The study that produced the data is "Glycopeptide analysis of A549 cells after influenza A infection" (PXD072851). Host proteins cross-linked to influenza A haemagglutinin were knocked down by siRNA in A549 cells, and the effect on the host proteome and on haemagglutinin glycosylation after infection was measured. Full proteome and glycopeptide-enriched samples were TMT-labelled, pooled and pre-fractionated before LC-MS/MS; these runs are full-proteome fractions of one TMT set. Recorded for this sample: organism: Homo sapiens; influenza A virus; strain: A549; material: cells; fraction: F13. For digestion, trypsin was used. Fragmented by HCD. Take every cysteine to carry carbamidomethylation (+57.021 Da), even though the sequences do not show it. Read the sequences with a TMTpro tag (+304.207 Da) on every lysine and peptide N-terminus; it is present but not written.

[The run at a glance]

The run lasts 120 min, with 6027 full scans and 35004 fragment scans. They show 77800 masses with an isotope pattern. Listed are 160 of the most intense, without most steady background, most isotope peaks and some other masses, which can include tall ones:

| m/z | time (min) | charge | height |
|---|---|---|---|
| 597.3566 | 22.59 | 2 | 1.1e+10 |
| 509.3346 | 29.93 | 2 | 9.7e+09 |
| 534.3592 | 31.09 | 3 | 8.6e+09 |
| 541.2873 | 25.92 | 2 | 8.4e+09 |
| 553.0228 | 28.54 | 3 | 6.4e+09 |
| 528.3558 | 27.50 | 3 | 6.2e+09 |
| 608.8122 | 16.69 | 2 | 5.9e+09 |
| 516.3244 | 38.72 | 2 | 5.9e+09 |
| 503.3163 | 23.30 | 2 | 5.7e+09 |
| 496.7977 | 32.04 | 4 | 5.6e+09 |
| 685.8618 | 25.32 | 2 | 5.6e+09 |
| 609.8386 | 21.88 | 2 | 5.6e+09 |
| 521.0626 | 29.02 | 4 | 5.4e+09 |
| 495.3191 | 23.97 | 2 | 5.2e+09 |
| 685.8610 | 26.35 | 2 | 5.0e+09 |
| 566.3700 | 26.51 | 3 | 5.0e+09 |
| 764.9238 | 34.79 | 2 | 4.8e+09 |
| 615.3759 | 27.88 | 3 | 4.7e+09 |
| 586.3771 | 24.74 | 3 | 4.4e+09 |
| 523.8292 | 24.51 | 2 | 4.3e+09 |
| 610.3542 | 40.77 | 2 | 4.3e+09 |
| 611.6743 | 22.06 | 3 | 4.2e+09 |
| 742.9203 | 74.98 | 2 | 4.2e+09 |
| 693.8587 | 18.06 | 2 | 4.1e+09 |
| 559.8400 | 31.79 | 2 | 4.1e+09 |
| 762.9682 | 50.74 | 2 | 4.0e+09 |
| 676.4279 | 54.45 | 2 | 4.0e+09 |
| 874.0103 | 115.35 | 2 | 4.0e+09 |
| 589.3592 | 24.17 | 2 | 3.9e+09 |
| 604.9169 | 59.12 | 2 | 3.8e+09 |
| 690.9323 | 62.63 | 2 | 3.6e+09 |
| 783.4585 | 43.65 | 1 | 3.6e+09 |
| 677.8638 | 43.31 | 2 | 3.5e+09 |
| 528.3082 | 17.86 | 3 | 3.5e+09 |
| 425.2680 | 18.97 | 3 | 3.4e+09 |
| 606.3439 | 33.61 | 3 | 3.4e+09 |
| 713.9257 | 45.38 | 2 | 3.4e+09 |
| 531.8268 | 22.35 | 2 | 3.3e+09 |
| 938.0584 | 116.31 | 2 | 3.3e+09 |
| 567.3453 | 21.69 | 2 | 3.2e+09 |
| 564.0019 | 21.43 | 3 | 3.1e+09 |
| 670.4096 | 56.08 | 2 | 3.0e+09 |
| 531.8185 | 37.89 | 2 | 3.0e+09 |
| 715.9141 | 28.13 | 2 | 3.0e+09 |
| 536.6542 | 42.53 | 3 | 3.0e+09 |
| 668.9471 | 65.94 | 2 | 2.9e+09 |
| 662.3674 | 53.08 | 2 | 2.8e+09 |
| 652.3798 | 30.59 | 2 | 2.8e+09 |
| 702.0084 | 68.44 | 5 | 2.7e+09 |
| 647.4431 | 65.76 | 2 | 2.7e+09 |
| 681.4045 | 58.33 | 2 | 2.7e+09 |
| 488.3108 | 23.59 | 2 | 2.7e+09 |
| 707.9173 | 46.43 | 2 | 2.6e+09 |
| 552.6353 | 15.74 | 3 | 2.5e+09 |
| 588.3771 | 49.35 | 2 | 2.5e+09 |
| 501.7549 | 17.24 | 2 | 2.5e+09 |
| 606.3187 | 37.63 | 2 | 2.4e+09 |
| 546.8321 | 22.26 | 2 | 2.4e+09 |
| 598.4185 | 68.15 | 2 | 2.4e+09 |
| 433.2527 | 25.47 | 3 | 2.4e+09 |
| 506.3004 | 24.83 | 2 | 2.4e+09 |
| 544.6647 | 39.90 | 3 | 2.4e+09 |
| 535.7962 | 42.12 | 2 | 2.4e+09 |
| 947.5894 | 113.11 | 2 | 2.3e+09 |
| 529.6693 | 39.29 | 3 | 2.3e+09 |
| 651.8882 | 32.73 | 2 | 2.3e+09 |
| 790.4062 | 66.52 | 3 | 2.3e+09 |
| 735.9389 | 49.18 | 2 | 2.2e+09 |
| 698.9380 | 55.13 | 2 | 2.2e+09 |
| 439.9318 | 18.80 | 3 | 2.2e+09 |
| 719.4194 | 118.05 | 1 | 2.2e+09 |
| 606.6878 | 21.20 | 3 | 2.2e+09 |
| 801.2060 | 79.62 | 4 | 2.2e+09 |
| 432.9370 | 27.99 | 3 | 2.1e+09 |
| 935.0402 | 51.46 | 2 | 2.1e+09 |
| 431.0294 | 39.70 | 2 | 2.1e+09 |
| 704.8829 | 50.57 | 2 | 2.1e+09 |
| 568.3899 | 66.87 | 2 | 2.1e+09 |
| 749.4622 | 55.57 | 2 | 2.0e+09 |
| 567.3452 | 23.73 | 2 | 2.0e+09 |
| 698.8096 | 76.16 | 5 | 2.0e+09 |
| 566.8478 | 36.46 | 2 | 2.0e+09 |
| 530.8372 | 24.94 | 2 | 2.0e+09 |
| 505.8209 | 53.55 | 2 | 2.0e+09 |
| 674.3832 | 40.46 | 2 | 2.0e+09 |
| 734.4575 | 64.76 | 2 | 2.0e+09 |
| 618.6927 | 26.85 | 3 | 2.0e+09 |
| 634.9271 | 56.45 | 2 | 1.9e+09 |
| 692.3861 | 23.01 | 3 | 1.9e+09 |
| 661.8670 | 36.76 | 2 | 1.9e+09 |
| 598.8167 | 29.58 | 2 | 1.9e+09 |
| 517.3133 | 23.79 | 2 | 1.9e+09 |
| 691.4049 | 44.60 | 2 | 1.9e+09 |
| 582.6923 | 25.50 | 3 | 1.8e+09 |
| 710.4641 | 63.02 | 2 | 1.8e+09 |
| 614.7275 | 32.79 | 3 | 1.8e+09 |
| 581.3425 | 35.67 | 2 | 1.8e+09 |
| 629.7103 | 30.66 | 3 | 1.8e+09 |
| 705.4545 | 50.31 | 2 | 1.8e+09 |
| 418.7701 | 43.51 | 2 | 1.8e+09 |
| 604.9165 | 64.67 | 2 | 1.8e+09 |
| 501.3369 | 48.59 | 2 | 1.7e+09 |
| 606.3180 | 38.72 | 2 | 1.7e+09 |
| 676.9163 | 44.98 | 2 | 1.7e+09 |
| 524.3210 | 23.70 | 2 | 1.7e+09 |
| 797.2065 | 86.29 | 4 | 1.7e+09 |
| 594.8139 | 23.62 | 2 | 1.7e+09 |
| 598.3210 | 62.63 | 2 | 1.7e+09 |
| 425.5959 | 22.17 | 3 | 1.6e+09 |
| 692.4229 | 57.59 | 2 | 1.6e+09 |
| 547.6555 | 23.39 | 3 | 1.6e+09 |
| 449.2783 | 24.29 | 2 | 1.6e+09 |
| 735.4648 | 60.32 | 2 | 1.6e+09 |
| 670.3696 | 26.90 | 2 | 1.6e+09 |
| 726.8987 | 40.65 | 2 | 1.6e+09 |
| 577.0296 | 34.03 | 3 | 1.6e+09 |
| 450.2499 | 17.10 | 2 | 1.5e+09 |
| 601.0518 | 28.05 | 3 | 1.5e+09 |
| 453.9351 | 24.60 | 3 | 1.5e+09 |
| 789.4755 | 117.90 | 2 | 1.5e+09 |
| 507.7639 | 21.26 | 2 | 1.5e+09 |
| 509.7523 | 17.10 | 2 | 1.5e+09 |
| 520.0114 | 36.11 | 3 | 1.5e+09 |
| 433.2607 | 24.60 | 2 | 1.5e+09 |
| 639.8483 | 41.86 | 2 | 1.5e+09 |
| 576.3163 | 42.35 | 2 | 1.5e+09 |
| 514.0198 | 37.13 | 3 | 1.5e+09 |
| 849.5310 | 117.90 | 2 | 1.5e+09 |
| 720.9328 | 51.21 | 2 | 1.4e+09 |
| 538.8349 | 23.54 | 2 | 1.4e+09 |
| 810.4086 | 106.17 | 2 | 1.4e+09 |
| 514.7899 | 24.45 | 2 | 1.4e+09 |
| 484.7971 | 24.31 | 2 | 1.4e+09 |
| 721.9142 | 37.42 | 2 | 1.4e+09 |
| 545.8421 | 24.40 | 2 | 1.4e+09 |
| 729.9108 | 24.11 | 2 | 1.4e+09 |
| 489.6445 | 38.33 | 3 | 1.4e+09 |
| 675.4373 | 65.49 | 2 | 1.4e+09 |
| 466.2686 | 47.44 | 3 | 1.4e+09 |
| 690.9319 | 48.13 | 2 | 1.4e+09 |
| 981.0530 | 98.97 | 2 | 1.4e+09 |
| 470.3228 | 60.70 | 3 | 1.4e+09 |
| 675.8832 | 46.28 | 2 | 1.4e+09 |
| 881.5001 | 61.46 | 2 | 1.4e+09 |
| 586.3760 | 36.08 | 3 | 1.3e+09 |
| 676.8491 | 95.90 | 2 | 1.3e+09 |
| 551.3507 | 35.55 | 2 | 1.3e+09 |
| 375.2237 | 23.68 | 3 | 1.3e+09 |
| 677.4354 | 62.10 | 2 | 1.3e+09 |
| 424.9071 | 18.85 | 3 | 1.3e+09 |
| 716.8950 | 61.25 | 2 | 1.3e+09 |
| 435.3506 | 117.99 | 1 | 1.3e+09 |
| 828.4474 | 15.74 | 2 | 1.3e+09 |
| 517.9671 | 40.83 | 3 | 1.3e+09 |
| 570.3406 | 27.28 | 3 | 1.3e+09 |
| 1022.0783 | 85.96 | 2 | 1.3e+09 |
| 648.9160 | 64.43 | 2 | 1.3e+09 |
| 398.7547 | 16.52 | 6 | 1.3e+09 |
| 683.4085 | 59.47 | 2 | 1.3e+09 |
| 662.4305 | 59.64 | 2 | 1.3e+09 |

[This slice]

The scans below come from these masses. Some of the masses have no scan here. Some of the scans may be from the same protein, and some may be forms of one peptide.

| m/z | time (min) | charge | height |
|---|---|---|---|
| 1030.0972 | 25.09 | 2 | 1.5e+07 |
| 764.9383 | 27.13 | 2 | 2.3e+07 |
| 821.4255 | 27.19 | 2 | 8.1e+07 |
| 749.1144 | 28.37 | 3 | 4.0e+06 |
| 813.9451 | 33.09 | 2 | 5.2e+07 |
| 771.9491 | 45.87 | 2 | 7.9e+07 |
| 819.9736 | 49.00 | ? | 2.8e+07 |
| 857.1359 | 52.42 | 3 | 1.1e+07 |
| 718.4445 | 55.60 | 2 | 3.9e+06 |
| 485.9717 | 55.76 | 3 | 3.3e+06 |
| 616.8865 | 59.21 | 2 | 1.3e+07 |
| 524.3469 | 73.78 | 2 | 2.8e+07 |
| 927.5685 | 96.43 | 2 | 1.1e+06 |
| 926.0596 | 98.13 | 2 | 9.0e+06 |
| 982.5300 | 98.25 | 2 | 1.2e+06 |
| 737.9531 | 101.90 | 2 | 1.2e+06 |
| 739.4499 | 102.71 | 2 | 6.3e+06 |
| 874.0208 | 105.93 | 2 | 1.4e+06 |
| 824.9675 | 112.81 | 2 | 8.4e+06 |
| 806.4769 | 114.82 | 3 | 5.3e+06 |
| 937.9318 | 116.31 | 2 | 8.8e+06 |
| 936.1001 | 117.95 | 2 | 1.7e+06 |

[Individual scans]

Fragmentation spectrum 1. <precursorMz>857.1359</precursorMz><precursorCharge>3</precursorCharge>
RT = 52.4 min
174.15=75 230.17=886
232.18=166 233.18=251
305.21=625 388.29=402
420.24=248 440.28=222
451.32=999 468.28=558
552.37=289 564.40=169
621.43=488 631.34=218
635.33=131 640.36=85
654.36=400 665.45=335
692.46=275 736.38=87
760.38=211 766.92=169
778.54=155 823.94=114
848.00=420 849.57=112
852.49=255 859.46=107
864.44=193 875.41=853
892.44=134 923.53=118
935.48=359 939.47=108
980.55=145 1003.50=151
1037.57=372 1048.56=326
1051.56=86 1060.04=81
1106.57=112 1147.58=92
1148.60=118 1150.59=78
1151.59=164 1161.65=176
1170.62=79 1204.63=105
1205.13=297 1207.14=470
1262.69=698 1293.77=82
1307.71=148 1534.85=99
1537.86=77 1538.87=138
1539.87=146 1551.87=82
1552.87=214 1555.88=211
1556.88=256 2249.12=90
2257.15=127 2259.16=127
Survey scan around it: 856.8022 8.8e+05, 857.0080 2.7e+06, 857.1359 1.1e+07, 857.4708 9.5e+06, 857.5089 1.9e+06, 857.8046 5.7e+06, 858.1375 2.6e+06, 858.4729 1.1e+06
Peptide candidates:
1. YYEDKPQGGACAGLK [0.99]
Peak labels: whole tag = 305.21, a1 = 440.28, y1 = 451.32, b1 = 468.28, y2 = 564.40, y3 = 621.43, b2 = 631.34, b5^2+ = 654.36, y4 = 692.46, b3 = 760.38, b7^2+ = 766.92, b9^2+ = 823.94, y11^2+ = 848.00, y5 = 852.49, b10^2+ = 859.46, b4 = 875.41, y6 = 923.53, b11^2+ = 939.47, y7 = 980.55, b13^2+ = 1003.50, y8 = 1037.57, y14^2+ = 1051.56, b14^2+ = 1060.04, y9-NH3 = 1148.60, y10 = 1262.69, b5 = 1307.71
Looks chimeric with: DSQTQAILTK (2+), giving y2 = 552.37, b3 = 635.33, y3 = 665.45, b4 = 736.38, y4 = 778.54, y5 = 849.57, b5 = 864.44, b6 = 935.48, b7 = 1048.56, b8 = 1161.65, y9 = 1293.77

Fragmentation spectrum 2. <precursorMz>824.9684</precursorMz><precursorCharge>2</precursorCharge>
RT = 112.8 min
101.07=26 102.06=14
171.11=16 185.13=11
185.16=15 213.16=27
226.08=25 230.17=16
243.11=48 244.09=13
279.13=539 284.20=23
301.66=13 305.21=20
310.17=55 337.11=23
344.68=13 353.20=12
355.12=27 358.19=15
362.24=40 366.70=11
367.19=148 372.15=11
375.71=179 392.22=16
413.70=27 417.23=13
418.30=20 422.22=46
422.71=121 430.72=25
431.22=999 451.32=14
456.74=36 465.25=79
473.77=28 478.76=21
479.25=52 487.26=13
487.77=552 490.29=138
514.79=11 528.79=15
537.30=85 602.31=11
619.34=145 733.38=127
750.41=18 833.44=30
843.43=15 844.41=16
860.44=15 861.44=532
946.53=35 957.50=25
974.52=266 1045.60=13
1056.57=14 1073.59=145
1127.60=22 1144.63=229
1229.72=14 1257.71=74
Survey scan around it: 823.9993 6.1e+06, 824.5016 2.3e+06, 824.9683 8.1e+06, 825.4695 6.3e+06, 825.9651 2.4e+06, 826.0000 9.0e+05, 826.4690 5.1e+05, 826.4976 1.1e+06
Peptide candidates:
1. GQENQLVALIPY [0.99]
Peak labels: immonium Q = 101.07, immonium E = 102.06, int VA = 171.11, int AL = 185.13, int LV-CO = 185.16, int LV = 213.16, int EN-H2O = 226.08, int NQ = 243.11, int EN = 244.09, y2 = 279.13, int LVA = 284.20, whole tag = 305.21, b1 = 362.24, int QEN = 372.15, y3 = 392.22, b2 = 490.29, b3-NH3 = 602.31, b3 = 619.34, b4 = 733.38, a5 = 833.44, b5-H2O = 843.43, b5-NH3 = 844.41, b5 = 861.44, a6 = 946.53, b6-NH3 = 957.50, b6 = 974.52, a7 = 1045.60, b7-NH3 = 1056.57, b7 = 1073.59, b8-NH3 = 1127.60, b8 = 1144.63, a9 = 1229.72, b9 = 1257.71

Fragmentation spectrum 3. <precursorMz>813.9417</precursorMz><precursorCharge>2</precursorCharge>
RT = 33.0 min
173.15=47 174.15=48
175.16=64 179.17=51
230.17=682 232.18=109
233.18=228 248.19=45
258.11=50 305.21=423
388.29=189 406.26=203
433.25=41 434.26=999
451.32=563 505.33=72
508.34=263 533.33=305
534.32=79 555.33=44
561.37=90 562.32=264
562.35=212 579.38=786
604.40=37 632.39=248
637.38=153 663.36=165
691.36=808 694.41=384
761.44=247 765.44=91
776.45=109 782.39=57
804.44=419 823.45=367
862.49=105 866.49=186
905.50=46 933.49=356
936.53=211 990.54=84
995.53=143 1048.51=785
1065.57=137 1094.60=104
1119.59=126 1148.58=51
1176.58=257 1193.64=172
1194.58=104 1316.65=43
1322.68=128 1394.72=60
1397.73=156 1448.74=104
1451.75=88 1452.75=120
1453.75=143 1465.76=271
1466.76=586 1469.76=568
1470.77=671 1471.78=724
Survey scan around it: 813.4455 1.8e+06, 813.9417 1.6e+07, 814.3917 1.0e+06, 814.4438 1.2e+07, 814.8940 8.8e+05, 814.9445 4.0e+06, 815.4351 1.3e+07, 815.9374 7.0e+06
Peptide candidates:
1. EQEIEDQK [0.90]
Peak labels: int QE = 258.11, whole tag = 305.21, a1 = 406.26, b1 = 434.26, y1 = 451.32, a2 = 534.32, y2-H2O = 561.37, b2 = 562.32, y2-NH3 = 562.35, y2 = 579.38, a3 = 663.36, b3 = 691.36, y3 = 694.41, a4 = 776.45, b4 = 804.44, y4 = 823.45, a5 = 905.50, b5 = 933.49, y5 = 936.53, b6 = 1048.51, y6 = 1065.57, a7 = 1148.58, b7 = 1176.58, y7 = 1193.64
Looks chimeric with: EVVETQEGK (2+), giving y2 = 508.34, b2 = 533.33, b3 = 632.39, y3 = 637.38, b4 = 761.44, y4 = 765.44, b5 = 862.49, y5 = 866.49, b6 = 990.54, y6 = 995.53, y7 = 1094.60, b7 = 1119.59

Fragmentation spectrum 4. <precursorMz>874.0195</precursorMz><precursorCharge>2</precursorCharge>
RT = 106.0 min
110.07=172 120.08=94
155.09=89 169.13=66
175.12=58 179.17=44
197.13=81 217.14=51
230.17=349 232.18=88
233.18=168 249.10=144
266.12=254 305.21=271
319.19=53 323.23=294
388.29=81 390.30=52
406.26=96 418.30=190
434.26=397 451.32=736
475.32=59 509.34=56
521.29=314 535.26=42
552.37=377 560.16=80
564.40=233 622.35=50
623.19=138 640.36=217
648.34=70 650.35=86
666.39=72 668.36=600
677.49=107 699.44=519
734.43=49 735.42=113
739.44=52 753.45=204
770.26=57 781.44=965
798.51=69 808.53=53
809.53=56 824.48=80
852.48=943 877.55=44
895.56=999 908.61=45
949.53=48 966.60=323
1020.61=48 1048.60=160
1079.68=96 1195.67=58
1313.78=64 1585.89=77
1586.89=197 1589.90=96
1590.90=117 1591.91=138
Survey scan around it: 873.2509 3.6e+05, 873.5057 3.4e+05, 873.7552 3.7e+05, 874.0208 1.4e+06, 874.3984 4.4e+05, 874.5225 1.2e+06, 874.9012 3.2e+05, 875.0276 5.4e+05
Peptide candidates:
1. ESFLAPVFTK [0.99]
Peak labels: immonium F = 120.08, int PV-CO = 169.13, int PV = 197.13, whole tag = 305.21, a1 = 406.26, b1 = 434.26, y1 = 451.32, b2 = 521.29, y2 = 552.37, a3 = 640.36, b3-H2O = 650.35, b3 = 668.36, y3 = 699.44, a4 = 753.45, b4 = 781.44, y4 = 798.51, a5 = 824.48, b5 = 852.48, y5-H2O = 877.55, y5 = 895.56, b6 = 949.53, y6 = 966.60, a7 = 1020.61, b7 = 1048.60, y7 = 1079.68, b8 = 1195.67, y9 = 1313.78

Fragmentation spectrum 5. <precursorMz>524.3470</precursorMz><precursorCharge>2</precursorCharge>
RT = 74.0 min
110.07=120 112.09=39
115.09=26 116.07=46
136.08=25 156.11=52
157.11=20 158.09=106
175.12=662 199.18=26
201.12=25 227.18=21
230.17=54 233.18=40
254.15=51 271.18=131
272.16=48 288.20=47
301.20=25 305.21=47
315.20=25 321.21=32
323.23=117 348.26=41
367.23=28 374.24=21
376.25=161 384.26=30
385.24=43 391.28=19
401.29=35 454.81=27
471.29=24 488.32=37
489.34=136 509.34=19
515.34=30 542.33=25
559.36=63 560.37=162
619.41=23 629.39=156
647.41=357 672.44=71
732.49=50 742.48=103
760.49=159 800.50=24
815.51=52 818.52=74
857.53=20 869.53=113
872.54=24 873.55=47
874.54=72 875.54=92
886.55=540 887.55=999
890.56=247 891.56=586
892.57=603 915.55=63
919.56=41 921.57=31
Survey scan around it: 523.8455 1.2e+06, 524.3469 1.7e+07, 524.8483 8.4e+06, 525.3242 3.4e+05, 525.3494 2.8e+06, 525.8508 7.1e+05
Peptide candidates:
1. ALASILR [0.50]
2. AIASLLR [0.15]
3. ALASLIR [0.15]
4. AIASILR [0.15]
These differ only by I and L, which have the same mass.
Peak labels (top candidate): immonium R-NH3 = 112.09, y1-H2O = 157.11, y1-NH3 = 158.09, y1 = 175.12, int LAS-H2O = 254.15, y2-NH3 = 271.18, int LAS = 272.16, y2 = 288.20, whole tag = 305.21, a1 = 348.26, b1 = 376.25, y3-NH3 = 384.26, int LASI = 385.24, y3 = 401.29, y4-NH3 = 471.29, y4 = 488.32, b2 = 489.34, parent-H2O^2+ = 515.34, y5-NH3 = 542.33, y5 = 559.36, b3 = 560.37, a4 = 619.41, b4-H2O = 629.39, b4 = 647.41, y6 = 672.44, a5 = 732.49, b5-H2O = 742.48, b5 = 760.49

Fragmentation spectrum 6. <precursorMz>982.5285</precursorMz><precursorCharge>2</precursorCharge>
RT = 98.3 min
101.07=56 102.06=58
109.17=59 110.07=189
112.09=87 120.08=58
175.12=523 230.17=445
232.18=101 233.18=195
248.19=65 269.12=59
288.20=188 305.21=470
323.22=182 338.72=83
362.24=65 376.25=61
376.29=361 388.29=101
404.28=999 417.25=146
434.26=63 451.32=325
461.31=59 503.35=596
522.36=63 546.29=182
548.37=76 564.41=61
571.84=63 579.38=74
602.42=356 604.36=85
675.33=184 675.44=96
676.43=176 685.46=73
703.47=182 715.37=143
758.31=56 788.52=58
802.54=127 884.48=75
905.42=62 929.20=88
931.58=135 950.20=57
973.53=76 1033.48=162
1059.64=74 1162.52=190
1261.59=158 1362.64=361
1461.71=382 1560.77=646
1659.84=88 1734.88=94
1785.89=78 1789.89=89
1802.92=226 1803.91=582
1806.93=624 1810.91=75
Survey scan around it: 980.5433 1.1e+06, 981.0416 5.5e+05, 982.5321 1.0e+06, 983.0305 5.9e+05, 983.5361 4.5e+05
Peptide candidates:
1. VVVTVEQTEEELER [0.99]
Peak labels: immonium Q = 101.07, immonium E = 102.06, immonium R-NH3 = 112.09, y1 = 175.12, whole tag = 305.21, a1 = 376.29, b1 = 404.28, y3 = 417.25, b2 = 503.35, y4 = 546.29, b3 = 602.42, y5 = 675.33, b4-H2O = 685.46, b4 = 703.47, b5 = 802.54, y7 = 905.42, b6 = 931.58, parent-H2O^2+ = 973.53, y8 = 1033.48, b7 = 1059.64, y9 = 1162.52, y10 = 1261.59, y11 = 1362.64, y12 = 1461.71, y13 = 1560.77

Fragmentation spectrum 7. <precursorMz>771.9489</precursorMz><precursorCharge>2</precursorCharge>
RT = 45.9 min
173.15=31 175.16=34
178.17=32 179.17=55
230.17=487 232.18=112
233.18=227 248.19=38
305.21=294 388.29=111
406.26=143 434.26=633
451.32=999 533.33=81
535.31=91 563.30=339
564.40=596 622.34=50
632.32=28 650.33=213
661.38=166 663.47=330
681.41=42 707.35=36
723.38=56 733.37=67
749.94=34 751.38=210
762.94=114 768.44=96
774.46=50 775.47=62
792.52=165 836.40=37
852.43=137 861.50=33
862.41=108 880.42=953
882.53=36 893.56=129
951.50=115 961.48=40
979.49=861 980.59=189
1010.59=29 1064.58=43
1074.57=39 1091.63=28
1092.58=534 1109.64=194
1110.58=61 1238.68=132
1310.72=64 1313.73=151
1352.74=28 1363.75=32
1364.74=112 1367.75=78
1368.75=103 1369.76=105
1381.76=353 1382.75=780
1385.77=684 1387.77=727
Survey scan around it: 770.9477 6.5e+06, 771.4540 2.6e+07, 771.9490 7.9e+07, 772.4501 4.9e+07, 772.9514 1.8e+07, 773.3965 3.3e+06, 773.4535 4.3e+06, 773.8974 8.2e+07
Peptide candidates:
1. EESTEVLK [0.99]
Peak labels: whole tag = 305.21, a1 = 406.26, b1 = 434.26, y1 = 451.32, a2 = 535.31, b2 = 563.30, y2 = 564.40, a3 = 622.34, b3-H2O = 632.32, b3 = 650.33, y3 = 663.47, a4 = 723.38, b4-H2O = 733.37, b4 = 751.38, parent-H2O^2+ = 762.94, y4 = 792.52, a5 = 852.43, b5-H2O = 862.41, b5 = 880.42, y5 = 893.56, a6 = 951.50, b6-H2O = 961.48, b6 = 979.49, y6 = 980.59, a7 = 1064.58, b7-H2O = 1074.57, y7-H2O = 1091.63, b7 = 1092.58, y7 = 1109.64

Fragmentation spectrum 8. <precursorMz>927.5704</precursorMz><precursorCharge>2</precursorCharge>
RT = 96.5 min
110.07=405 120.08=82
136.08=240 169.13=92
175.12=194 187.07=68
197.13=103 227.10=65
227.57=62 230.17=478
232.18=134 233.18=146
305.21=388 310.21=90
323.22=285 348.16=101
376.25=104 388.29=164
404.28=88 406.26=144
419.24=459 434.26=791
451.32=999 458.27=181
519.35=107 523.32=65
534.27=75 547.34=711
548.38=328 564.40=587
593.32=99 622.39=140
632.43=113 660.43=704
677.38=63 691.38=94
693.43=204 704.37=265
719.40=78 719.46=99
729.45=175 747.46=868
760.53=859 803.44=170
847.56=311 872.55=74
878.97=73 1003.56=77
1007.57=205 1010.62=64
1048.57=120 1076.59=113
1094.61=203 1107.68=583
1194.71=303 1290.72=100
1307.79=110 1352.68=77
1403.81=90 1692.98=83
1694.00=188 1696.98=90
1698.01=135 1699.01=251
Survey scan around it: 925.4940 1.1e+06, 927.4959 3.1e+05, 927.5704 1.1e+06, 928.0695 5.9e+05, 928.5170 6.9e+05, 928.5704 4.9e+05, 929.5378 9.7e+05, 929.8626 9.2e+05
Peptide candidates:
1. ELLSPYSPVLK [0.99]
Peak labels: immonium Y = 136.08, int PV-CO = 169.13, int PV = 197.13, whole tag = 305.21, int PVL = 310.21, int SPY = 348.16, a1 = 406.26, b1 = 434.26, y1 = 451.32, a2 = 519.35, b2 = 547.34, y2 = 564.40, a3 = 632.43, b3 = 660.43, a4 = 719.46, b4-H2O = 729.45, b4 = 747.46, y4 = 760.53, y5 = 847.56, b6 = 1007.57, y6 = 1010.62, b7-H2O = 1076.59, b7 = 1094.61, y7 = 1107.68, y8 = 1194.71, b9 = 1290.72, y9 = 1307.79, b10 = 1403.81

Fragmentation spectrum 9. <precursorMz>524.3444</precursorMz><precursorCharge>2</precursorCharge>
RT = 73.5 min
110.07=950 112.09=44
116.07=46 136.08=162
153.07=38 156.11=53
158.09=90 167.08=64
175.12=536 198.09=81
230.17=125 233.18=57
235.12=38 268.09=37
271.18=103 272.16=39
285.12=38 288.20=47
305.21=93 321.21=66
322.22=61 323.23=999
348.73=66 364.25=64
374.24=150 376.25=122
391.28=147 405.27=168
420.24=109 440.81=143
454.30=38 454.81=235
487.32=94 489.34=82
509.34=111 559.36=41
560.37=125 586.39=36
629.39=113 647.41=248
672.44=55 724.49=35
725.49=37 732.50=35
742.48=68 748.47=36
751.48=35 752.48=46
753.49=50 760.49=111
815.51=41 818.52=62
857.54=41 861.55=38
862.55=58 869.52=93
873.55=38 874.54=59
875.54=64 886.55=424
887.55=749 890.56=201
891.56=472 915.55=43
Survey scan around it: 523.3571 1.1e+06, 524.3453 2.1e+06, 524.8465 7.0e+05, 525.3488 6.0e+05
Peptide candidates:
1. ALASILR [0.50]
2. AIASLLR [0.15]
3. ALASLIR [0.15]
4. AIASILR [0.15]
These differ only by I and L, which have the same mass.
Peak labels (top candidate): immonium R-NH3 = 112.09, y1-NH3 = 158.09, y1 = 175.12, y2-NH3 = 271.18, y2 = 288.20, whole tag = 305.21, b1 = 376.25, b2 = 489.34, y5 = 559.36, b3 = 560.37, b4-H2O = 629.39, b4 = 647.41, y6 = 672.44, a5 = 732.50, b5-H2O = 742.48, b5 = 760.49

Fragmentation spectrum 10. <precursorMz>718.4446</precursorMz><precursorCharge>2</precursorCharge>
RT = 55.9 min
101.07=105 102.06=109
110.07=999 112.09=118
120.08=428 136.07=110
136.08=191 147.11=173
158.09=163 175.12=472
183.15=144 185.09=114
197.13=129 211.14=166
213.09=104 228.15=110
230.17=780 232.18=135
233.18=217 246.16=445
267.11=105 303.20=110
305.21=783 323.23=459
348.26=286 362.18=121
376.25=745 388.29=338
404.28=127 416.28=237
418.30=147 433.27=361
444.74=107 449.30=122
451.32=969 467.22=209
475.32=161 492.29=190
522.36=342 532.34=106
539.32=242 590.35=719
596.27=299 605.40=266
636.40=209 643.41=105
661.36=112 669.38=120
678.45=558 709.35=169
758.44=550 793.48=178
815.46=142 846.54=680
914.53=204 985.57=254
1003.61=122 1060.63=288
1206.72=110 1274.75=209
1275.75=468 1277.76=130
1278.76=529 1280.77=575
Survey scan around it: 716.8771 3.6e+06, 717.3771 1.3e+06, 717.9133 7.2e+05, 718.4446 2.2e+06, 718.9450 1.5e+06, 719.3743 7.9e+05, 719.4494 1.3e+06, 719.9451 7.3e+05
Peptide candidates:
1. AGPLDGVAK [0.99]
Peak labels: whole tag = 305.21, a1 = 348.26, b1 = 376.25, b2 = 433.27, y1 = 451.32, y2 = 522.36, b4 = 643.41, y4 = 678.45, b5 = 758.44, y5 = 793.48, b6 = 815.46, b7 = 914.53, b8 = 985.57, y7 = 1003.61, y8 = 1060.63

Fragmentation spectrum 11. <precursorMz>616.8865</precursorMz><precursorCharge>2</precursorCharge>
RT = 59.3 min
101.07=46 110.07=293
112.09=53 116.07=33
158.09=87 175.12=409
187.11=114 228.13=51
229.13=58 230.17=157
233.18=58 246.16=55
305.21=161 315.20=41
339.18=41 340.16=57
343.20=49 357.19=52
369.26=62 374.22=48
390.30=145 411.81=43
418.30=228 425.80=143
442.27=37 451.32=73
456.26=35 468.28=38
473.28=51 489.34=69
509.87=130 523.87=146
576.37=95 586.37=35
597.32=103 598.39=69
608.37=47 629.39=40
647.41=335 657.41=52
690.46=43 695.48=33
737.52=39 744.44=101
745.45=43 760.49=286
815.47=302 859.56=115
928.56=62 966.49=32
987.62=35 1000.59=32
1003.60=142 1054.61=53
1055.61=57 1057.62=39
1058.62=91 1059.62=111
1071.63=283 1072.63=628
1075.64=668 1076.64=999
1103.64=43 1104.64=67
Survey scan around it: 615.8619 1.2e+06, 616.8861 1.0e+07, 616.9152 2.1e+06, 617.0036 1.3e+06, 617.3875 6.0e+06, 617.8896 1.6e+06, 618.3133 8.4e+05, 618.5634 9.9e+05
Peptide candidates:
1. IASAIVQAR [0.99]
Peak labels: immonium Q = 101.07, immonium R-NH3 = 112.09, y1-NH3 = 158.09, y1 = 175.12, y2-NH3 = 229.13, y2 = 246.16, whole tag = 305.21, int ASAI = 343.20, y3-NH3 = 357.19, y3 = 374.22, a1 = 390.30, b1 = 418.30, y4-NH3 = 456.26, y4 = 473.28, b2 = 489.34, b3 = 576.37, y5 = 586.37, parent-NH3^2+ = 608.37, b4-H2O = 629.39, b4 = 647.41, y6 = 657.41, y7 = 744.44, b5 = 760.49, y8 = 815.47, b6 = 859.56, b7 = 987.62

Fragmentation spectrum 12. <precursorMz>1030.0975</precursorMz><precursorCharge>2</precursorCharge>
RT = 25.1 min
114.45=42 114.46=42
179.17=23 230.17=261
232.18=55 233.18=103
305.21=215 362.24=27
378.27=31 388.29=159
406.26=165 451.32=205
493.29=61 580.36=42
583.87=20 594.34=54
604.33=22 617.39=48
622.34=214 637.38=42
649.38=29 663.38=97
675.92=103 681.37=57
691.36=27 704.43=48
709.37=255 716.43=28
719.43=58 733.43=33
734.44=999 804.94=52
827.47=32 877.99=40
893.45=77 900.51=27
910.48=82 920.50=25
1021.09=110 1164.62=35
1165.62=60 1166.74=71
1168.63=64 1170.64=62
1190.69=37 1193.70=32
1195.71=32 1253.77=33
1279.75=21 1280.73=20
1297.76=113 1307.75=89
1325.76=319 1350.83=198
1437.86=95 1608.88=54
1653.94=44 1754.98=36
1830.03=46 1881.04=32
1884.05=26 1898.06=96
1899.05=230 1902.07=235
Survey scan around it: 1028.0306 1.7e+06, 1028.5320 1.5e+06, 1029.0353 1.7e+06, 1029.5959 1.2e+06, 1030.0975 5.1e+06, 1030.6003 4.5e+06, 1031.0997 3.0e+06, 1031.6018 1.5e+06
Peptide candidates:
1. TSESPSKPGEK [0.99]
Peak labels: whole tag = 305.21, a1 = 378.27, b1 = 406.26, y1 = 451.32, b2 = 493.29, y2 = 580.36, y5^2+ = 583.87, a3 = 594.34, b3-H2O = 604.33, int PSK = 617.39, b3 = 622.34, y3 = 637.38, b7^2+ = 663.38, y7^2+ = 675.92, a4 = 681.37, b4-H2O = 691.36, int SPSK = 704.43, b4 = 709.37, y4-H2O = 716.43, y8^2+ = 719.43, y4 = 734.44, b10^2+ = 804.94, y10^2+ = 827.47, b6 = 893.45, int PSKPGE = 900.51, parent-H2O^2+ = 1021.09, y5 = 1166.74, y6 = 1253.77, a7 = 1297.76, b7-H2O = 1307.75, b7 = 1325.76, y7 = 1350.83, y8 = 1437.86, b10 = 1608.88, y10 = 1653.94

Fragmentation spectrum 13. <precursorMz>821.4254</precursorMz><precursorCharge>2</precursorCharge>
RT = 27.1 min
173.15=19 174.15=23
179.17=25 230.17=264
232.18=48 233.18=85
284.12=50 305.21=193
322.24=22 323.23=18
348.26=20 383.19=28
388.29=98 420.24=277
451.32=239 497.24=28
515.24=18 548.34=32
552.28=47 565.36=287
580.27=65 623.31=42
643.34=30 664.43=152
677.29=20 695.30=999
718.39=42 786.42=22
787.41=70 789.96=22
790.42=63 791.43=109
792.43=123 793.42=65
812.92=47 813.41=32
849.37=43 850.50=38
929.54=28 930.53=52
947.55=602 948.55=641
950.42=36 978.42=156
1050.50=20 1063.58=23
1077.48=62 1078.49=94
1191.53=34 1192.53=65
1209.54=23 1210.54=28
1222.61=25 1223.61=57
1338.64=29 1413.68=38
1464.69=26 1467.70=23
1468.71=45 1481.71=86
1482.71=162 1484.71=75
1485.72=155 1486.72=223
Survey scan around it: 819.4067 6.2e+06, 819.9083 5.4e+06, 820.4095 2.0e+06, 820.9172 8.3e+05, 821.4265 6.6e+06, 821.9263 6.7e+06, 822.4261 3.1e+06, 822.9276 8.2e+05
Peptide candidates:
1. DCDPGEVNK [0.99]
Peak labels: int PGE = 284.12, whole tag = 305.21, int PGEV = 383.19, b1 = 420.24, y1 = 451.32, int PGEVN = 497.24, y2-NH3 = 548.34, a2 = 552.28, y2 = 565.36, b2 = 580.27, y3 = 664.43, b3-H2O = 677.29, b3 = 695.30, b5 = 849.37, y5 = 850.50, y6-H2O = 929.54, y6-NH3 = 930.53, y6 = 947.55, y6 13C = 948.55, a6 = 950.42, b6 = 978.42, b7 = 1077.48, b8 = 1191.53, y8 = 1222.61

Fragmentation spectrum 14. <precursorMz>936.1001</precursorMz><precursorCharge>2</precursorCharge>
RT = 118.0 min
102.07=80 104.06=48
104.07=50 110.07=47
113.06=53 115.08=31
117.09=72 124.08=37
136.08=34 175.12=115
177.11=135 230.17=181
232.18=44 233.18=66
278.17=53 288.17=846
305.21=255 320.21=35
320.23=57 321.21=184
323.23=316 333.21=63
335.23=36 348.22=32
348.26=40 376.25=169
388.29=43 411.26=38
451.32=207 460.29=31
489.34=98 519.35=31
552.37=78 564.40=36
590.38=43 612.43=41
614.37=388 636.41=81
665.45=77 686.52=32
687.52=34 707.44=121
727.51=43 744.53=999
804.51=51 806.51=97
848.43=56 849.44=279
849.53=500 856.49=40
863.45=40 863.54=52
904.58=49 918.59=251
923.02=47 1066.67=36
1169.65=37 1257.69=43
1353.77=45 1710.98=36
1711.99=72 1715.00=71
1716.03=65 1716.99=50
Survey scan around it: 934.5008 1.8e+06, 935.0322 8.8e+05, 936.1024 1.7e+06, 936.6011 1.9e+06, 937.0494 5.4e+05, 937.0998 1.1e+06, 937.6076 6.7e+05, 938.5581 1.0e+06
Peptide candidates:
1. AIFAVLTSVLTK [0.90]
Peak labels: whole tag = 305.21, a1 = 348.26, b1 = 376.25, y1 = 451.32, b2 = 489.34, y2 = 552.37, b3 = 636.41, y3 = 665.45, b4 = 707.44, b5 = 806.51

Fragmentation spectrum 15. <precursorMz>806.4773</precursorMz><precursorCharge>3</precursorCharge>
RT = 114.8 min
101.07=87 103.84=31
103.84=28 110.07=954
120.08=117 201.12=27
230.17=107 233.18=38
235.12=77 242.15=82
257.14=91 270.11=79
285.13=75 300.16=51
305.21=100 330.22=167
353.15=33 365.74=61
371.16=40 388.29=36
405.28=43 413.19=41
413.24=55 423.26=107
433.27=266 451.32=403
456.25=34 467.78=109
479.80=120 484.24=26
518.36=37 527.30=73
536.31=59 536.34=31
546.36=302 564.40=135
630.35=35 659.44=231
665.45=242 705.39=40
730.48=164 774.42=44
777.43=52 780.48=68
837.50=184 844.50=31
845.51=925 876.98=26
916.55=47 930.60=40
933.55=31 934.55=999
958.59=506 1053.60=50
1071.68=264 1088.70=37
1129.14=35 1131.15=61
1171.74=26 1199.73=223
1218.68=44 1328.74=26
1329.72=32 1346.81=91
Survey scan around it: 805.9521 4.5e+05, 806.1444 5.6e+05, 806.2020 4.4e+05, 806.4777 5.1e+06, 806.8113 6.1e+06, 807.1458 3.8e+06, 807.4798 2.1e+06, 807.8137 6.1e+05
Peptide candidates:
1. QLLADIIQFHPGDTLK [0.99]
Peak labels: immonium Q = 101.07, immonium H = 110.07, immonium F = 120.08, int HP = 235.12, int IQ = 242.15, int FH-CO = 257.14, int PGD = 270.11, int FH = 285.13, int LAD = 300.16, whole tag = 305.21, int PGDT = 371.16, a1 = 405.28, int QFH = 413.19, int LLAD = 413.24, b1 = 433.27, y1 = 451.32, y6^2+ = 467.78, int PGDTL = 484.24, a2 = 518.36, y7-H2O^2+ = 527.30, y7^2+ = 536.31, b2 = 546.36, y2 = 564.40, b3 = 659.44, y3 = 665.45, b4 = 730.48, y4 = 780.48, y5 = 837.50, b5 = 845.51, b13^2+ = 876.98, a6 = 930.60, y6 = 934.55, b6 = 958.59, y7-H2O = 1053.60, b7 = 1071.68, a8 = 1171.74, b8 = 1199.73, y8 = 1218.68, y9-H2O = 1328.74, y9-NH3 = 1329.72, b9 = 1346.81

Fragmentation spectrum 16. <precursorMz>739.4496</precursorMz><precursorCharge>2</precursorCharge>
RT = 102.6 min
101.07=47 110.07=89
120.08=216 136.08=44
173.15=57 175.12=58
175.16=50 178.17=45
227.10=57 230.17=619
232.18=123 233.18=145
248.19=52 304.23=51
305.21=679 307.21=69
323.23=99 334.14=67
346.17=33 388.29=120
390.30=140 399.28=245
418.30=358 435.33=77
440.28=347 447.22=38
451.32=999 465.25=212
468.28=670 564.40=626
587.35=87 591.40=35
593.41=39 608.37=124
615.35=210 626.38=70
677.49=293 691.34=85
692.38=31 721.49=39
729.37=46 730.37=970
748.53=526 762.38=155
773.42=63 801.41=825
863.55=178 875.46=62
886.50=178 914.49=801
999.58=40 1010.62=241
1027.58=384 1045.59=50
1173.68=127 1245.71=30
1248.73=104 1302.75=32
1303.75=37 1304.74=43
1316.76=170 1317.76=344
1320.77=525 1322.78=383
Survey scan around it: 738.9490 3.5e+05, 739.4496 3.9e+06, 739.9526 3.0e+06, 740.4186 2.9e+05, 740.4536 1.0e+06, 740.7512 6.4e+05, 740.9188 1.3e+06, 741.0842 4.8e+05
Peptide candidates:
1. YFDALLK [0.99]
Peak labels: immonium F = 120.08, immonium Y = 136.08, whole tag = 305.21, int FDA = 334.14, a1 = 440.28, int FDAL = 447.22, y1 = 451.32, b1 = 468.28, y2 = 564.40, a2 = 587.35, b2 = 615.35, y3 = 677.49, b3 = 730.37, y4 = 748.53, a4 = 773.42, b4 = 801.41, y5 = 863.55, a5 = 886.50, b5 = 914.49, a6 = 999.58, y6 = 1010.62, b6 = 1027.58

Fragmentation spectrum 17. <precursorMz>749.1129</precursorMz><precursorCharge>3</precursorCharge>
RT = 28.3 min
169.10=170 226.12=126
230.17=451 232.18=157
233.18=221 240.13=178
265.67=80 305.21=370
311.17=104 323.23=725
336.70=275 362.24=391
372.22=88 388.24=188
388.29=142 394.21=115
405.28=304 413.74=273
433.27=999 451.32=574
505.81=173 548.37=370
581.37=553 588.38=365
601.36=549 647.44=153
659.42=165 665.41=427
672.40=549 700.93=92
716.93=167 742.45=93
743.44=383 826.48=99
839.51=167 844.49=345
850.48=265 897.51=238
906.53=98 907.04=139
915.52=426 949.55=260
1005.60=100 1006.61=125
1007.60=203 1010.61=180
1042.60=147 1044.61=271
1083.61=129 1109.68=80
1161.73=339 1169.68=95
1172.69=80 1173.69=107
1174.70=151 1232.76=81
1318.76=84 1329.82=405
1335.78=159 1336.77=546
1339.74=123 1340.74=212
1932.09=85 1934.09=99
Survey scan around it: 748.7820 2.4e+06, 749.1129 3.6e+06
Peptide candidates:
1. EEPALGPAKAARQAAR via the M+1 peak [0.30]
2. something unlisted [0.70]
Peak labels: y6^2+ = 336.70, y7^2+ = 372.22, y8^2+ = 588.38, y5 = 601.36, y6 = 672.40, y11^2+ = 700.93, b9-H2O^2+ = 742.45, y7 = 743.44, b5-H2O = 826.48, b5 = 844.49

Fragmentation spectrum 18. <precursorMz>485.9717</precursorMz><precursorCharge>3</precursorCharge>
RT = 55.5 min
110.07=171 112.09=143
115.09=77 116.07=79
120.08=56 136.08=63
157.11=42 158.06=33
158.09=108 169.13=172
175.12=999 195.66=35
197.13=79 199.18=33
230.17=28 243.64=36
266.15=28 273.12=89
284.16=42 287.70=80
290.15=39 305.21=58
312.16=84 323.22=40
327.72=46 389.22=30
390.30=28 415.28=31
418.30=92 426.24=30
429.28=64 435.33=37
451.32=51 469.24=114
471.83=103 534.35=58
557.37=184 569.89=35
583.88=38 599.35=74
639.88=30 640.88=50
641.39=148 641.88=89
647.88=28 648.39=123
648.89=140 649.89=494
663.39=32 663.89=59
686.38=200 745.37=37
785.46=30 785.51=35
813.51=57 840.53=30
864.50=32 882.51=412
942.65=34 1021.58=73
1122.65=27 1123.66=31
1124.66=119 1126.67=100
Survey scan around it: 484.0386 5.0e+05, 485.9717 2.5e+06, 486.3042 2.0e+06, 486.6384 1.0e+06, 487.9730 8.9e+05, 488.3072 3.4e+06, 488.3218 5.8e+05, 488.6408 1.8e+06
Peptide candidates:
1. IRPVSLPVDR [0.99]
Peak labels: immonium R-NH3 = 112.09, y1-H2O = 157.11, y1-NH3 = 158.09, int PV-CO = 169.13, y1 = 175.12, int PV = 197.13, y4^2+ = 243.64, int PVS-H2O = 266.15, y2-NH3 = 273.12, int PVS = 284.16, b2^2+ = 287.70, y2 = 290.15, whole tag = 305.21, int PVD = 312.16, b3-NH3^2+ = 327.72, y3 = 389.22, a1 = 390.30, b1 = 418.30, b5^2+ = 429.28, y4-NH3 = 469.24, b7^2+ = 534.35, b2-NH3 = 557.37, b8^2+ = 583.88, y5 = 599.35, b9^2+ = 641.39, y6 = 686.38, b5-NH3 = 840.53, y8-H2O = 864.50, y8 = 882.51, y9-NH3 = 1021.58

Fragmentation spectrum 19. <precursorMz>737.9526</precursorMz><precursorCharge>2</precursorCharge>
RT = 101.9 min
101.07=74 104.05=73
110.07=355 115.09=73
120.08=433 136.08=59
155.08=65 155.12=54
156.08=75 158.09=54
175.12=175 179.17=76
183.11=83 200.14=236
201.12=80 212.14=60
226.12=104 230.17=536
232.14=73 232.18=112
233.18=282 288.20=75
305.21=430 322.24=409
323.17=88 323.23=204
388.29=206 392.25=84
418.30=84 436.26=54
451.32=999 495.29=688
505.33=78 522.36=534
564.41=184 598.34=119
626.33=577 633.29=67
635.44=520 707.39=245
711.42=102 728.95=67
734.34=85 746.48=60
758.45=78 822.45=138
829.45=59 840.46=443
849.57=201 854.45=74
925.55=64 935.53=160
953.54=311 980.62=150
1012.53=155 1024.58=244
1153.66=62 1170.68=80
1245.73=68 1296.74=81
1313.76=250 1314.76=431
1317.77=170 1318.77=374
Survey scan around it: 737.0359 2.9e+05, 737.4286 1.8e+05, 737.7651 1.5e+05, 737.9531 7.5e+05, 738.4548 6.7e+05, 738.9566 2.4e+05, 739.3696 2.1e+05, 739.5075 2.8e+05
Peptide candidates:
1. W(kyn)MLTLAK [0.90]
Peak labels: immonium M = 104.05, whole tag = 305.21, y1 = 451.32, b1 = 495.29, y2-NH3 = 505.33, y2 = 522.36, a2 = 598.34, b2 = 626.33, y3 = 635.44, a3 = 711.42, parent-H2O^2+ = 728.95, b4-H2O = 822.45, b4 = 840.46, y5 = 849.57, a5 = 925.55, b5-H2O = 935.53, b5 = 953.54, y6 = 980.62, b6 = 1024.58

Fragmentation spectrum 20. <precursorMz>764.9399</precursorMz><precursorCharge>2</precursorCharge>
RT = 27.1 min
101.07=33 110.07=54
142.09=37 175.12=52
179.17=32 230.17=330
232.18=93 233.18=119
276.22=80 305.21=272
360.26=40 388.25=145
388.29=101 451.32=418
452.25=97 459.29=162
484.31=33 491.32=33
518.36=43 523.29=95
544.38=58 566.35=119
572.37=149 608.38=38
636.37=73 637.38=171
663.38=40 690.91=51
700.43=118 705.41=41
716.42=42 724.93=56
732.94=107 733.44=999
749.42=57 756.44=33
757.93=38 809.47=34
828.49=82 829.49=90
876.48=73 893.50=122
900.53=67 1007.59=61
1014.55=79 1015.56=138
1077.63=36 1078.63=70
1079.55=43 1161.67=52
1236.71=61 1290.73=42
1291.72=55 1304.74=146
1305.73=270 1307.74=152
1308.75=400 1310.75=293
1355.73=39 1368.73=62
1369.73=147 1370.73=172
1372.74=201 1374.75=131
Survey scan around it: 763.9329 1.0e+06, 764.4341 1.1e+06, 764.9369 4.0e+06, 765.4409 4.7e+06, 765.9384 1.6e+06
Peptide candidates:
1. M(ox)AIQQADK [0.99]
Peak labels: immonium Q = 101.07, whole tag = 305.21, y1 = 451.32, b1 = 452.25, b2-CH4SO = 459.29, b2 = 523.29, y2 = 566.35, b3-CH4SO = 572.37, a3 = 608.38, b3 = 636.37, y3 = 637.38, b4-CH4SO = 700.43, parent-CH4SO^2+ = 732.94, b5-CH4SO = 828.49, y5-NH3 = 876.48, y5 = 893.50, b7-CH4SO = 1014.55, y7 = 1077.63

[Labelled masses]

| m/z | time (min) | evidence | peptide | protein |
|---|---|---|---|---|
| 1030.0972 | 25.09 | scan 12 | TSESPSKPGEK | a variant or close relative of CAST |
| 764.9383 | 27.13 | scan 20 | M(ox)AIQQADK | NAA25 |
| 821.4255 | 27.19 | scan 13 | DCDPGEVNK | MRPL39 |
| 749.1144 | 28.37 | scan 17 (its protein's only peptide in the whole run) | EEPALGPAKAARQAAR via the M+1 peak (only a guess) | SIM2, if the peptide is right (rests on one peptide) |
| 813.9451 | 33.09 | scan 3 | EQEIEDQK | SPTLC1 |
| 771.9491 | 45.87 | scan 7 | EESTEVLK | CAST |
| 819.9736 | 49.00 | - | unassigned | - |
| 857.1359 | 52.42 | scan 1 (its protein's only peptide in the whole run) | YYEDKPQGGACAGLK | COA5 (rests on one peptide) |
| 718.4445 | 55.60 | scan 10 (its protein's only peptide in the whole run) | AGPLDGVAK | SIM2 (rests on one peptide) |
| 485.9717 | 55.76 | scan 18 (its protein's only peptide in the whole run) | IRPVSLPVDR | ARHGAP29 (rests on one peptide) |
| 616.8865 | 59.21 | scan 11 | IASAIVQAR | METTL15 |
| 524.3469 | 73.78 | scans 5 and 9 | ALASILR (I or L uncertain) | METTL15 (or a close relative) |
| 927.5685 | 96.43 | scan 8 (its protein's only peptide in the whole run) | ELLSPYSPVLK | TMEM184B (rests on one peptide) |
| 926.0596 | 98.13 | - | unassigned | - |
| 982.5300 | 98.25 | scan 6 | VVVTVEQTEEELER | SPTLC1 |
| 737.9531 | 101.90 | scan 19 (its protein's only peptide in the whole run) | W(kyn)MLTLAK | CNP (rests on one peptide) |
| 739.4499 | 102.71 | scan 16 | YFDALLK | IQGAP3 |
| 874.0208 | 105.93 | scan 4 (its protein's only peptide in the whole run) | ESFLAPVFTK | CHD6 (rests on one peptide) |
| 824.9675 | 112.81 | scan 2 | GQENQLVALIPY | TMEM106B |
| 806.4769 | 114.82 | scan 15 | QLLADIIQFHPGDTLK | IQGAP3 |
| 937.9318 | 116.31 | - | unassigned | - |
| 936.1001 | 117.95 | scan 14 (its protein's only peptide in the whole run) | AIFAVLTSVLTK | GTF3C3 (rests on one peptide) |

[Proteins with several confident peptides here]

- Scans 3 and 6: 2 peptides of Serine palmitoyltransferase 1 (SPTLC1, O15269). These scans cover residues 223-230 and 446-459 of its 473 residues.
- Scans 5, 9 and 11: 2 peptides of 12S rRNA N(4)-cytidine methyltransferase METTL15 (METTL15, A6NJ78). These scans cover residues 218-224 and 235-243 of its 407 residues. 1 of the peptides could also come from a close relative.
- Scans 7 and 12: 2 peptides of Calpastatin (CAST, P20810) or of its close relatives.
- Scans 15 and 16: 2 peptides of Ras GTPase-activating-like protein IQGAP3 (IQGAP3, Q86VI3). These scans cover residues 484-490 and 1371-1386 of its 1631 residues.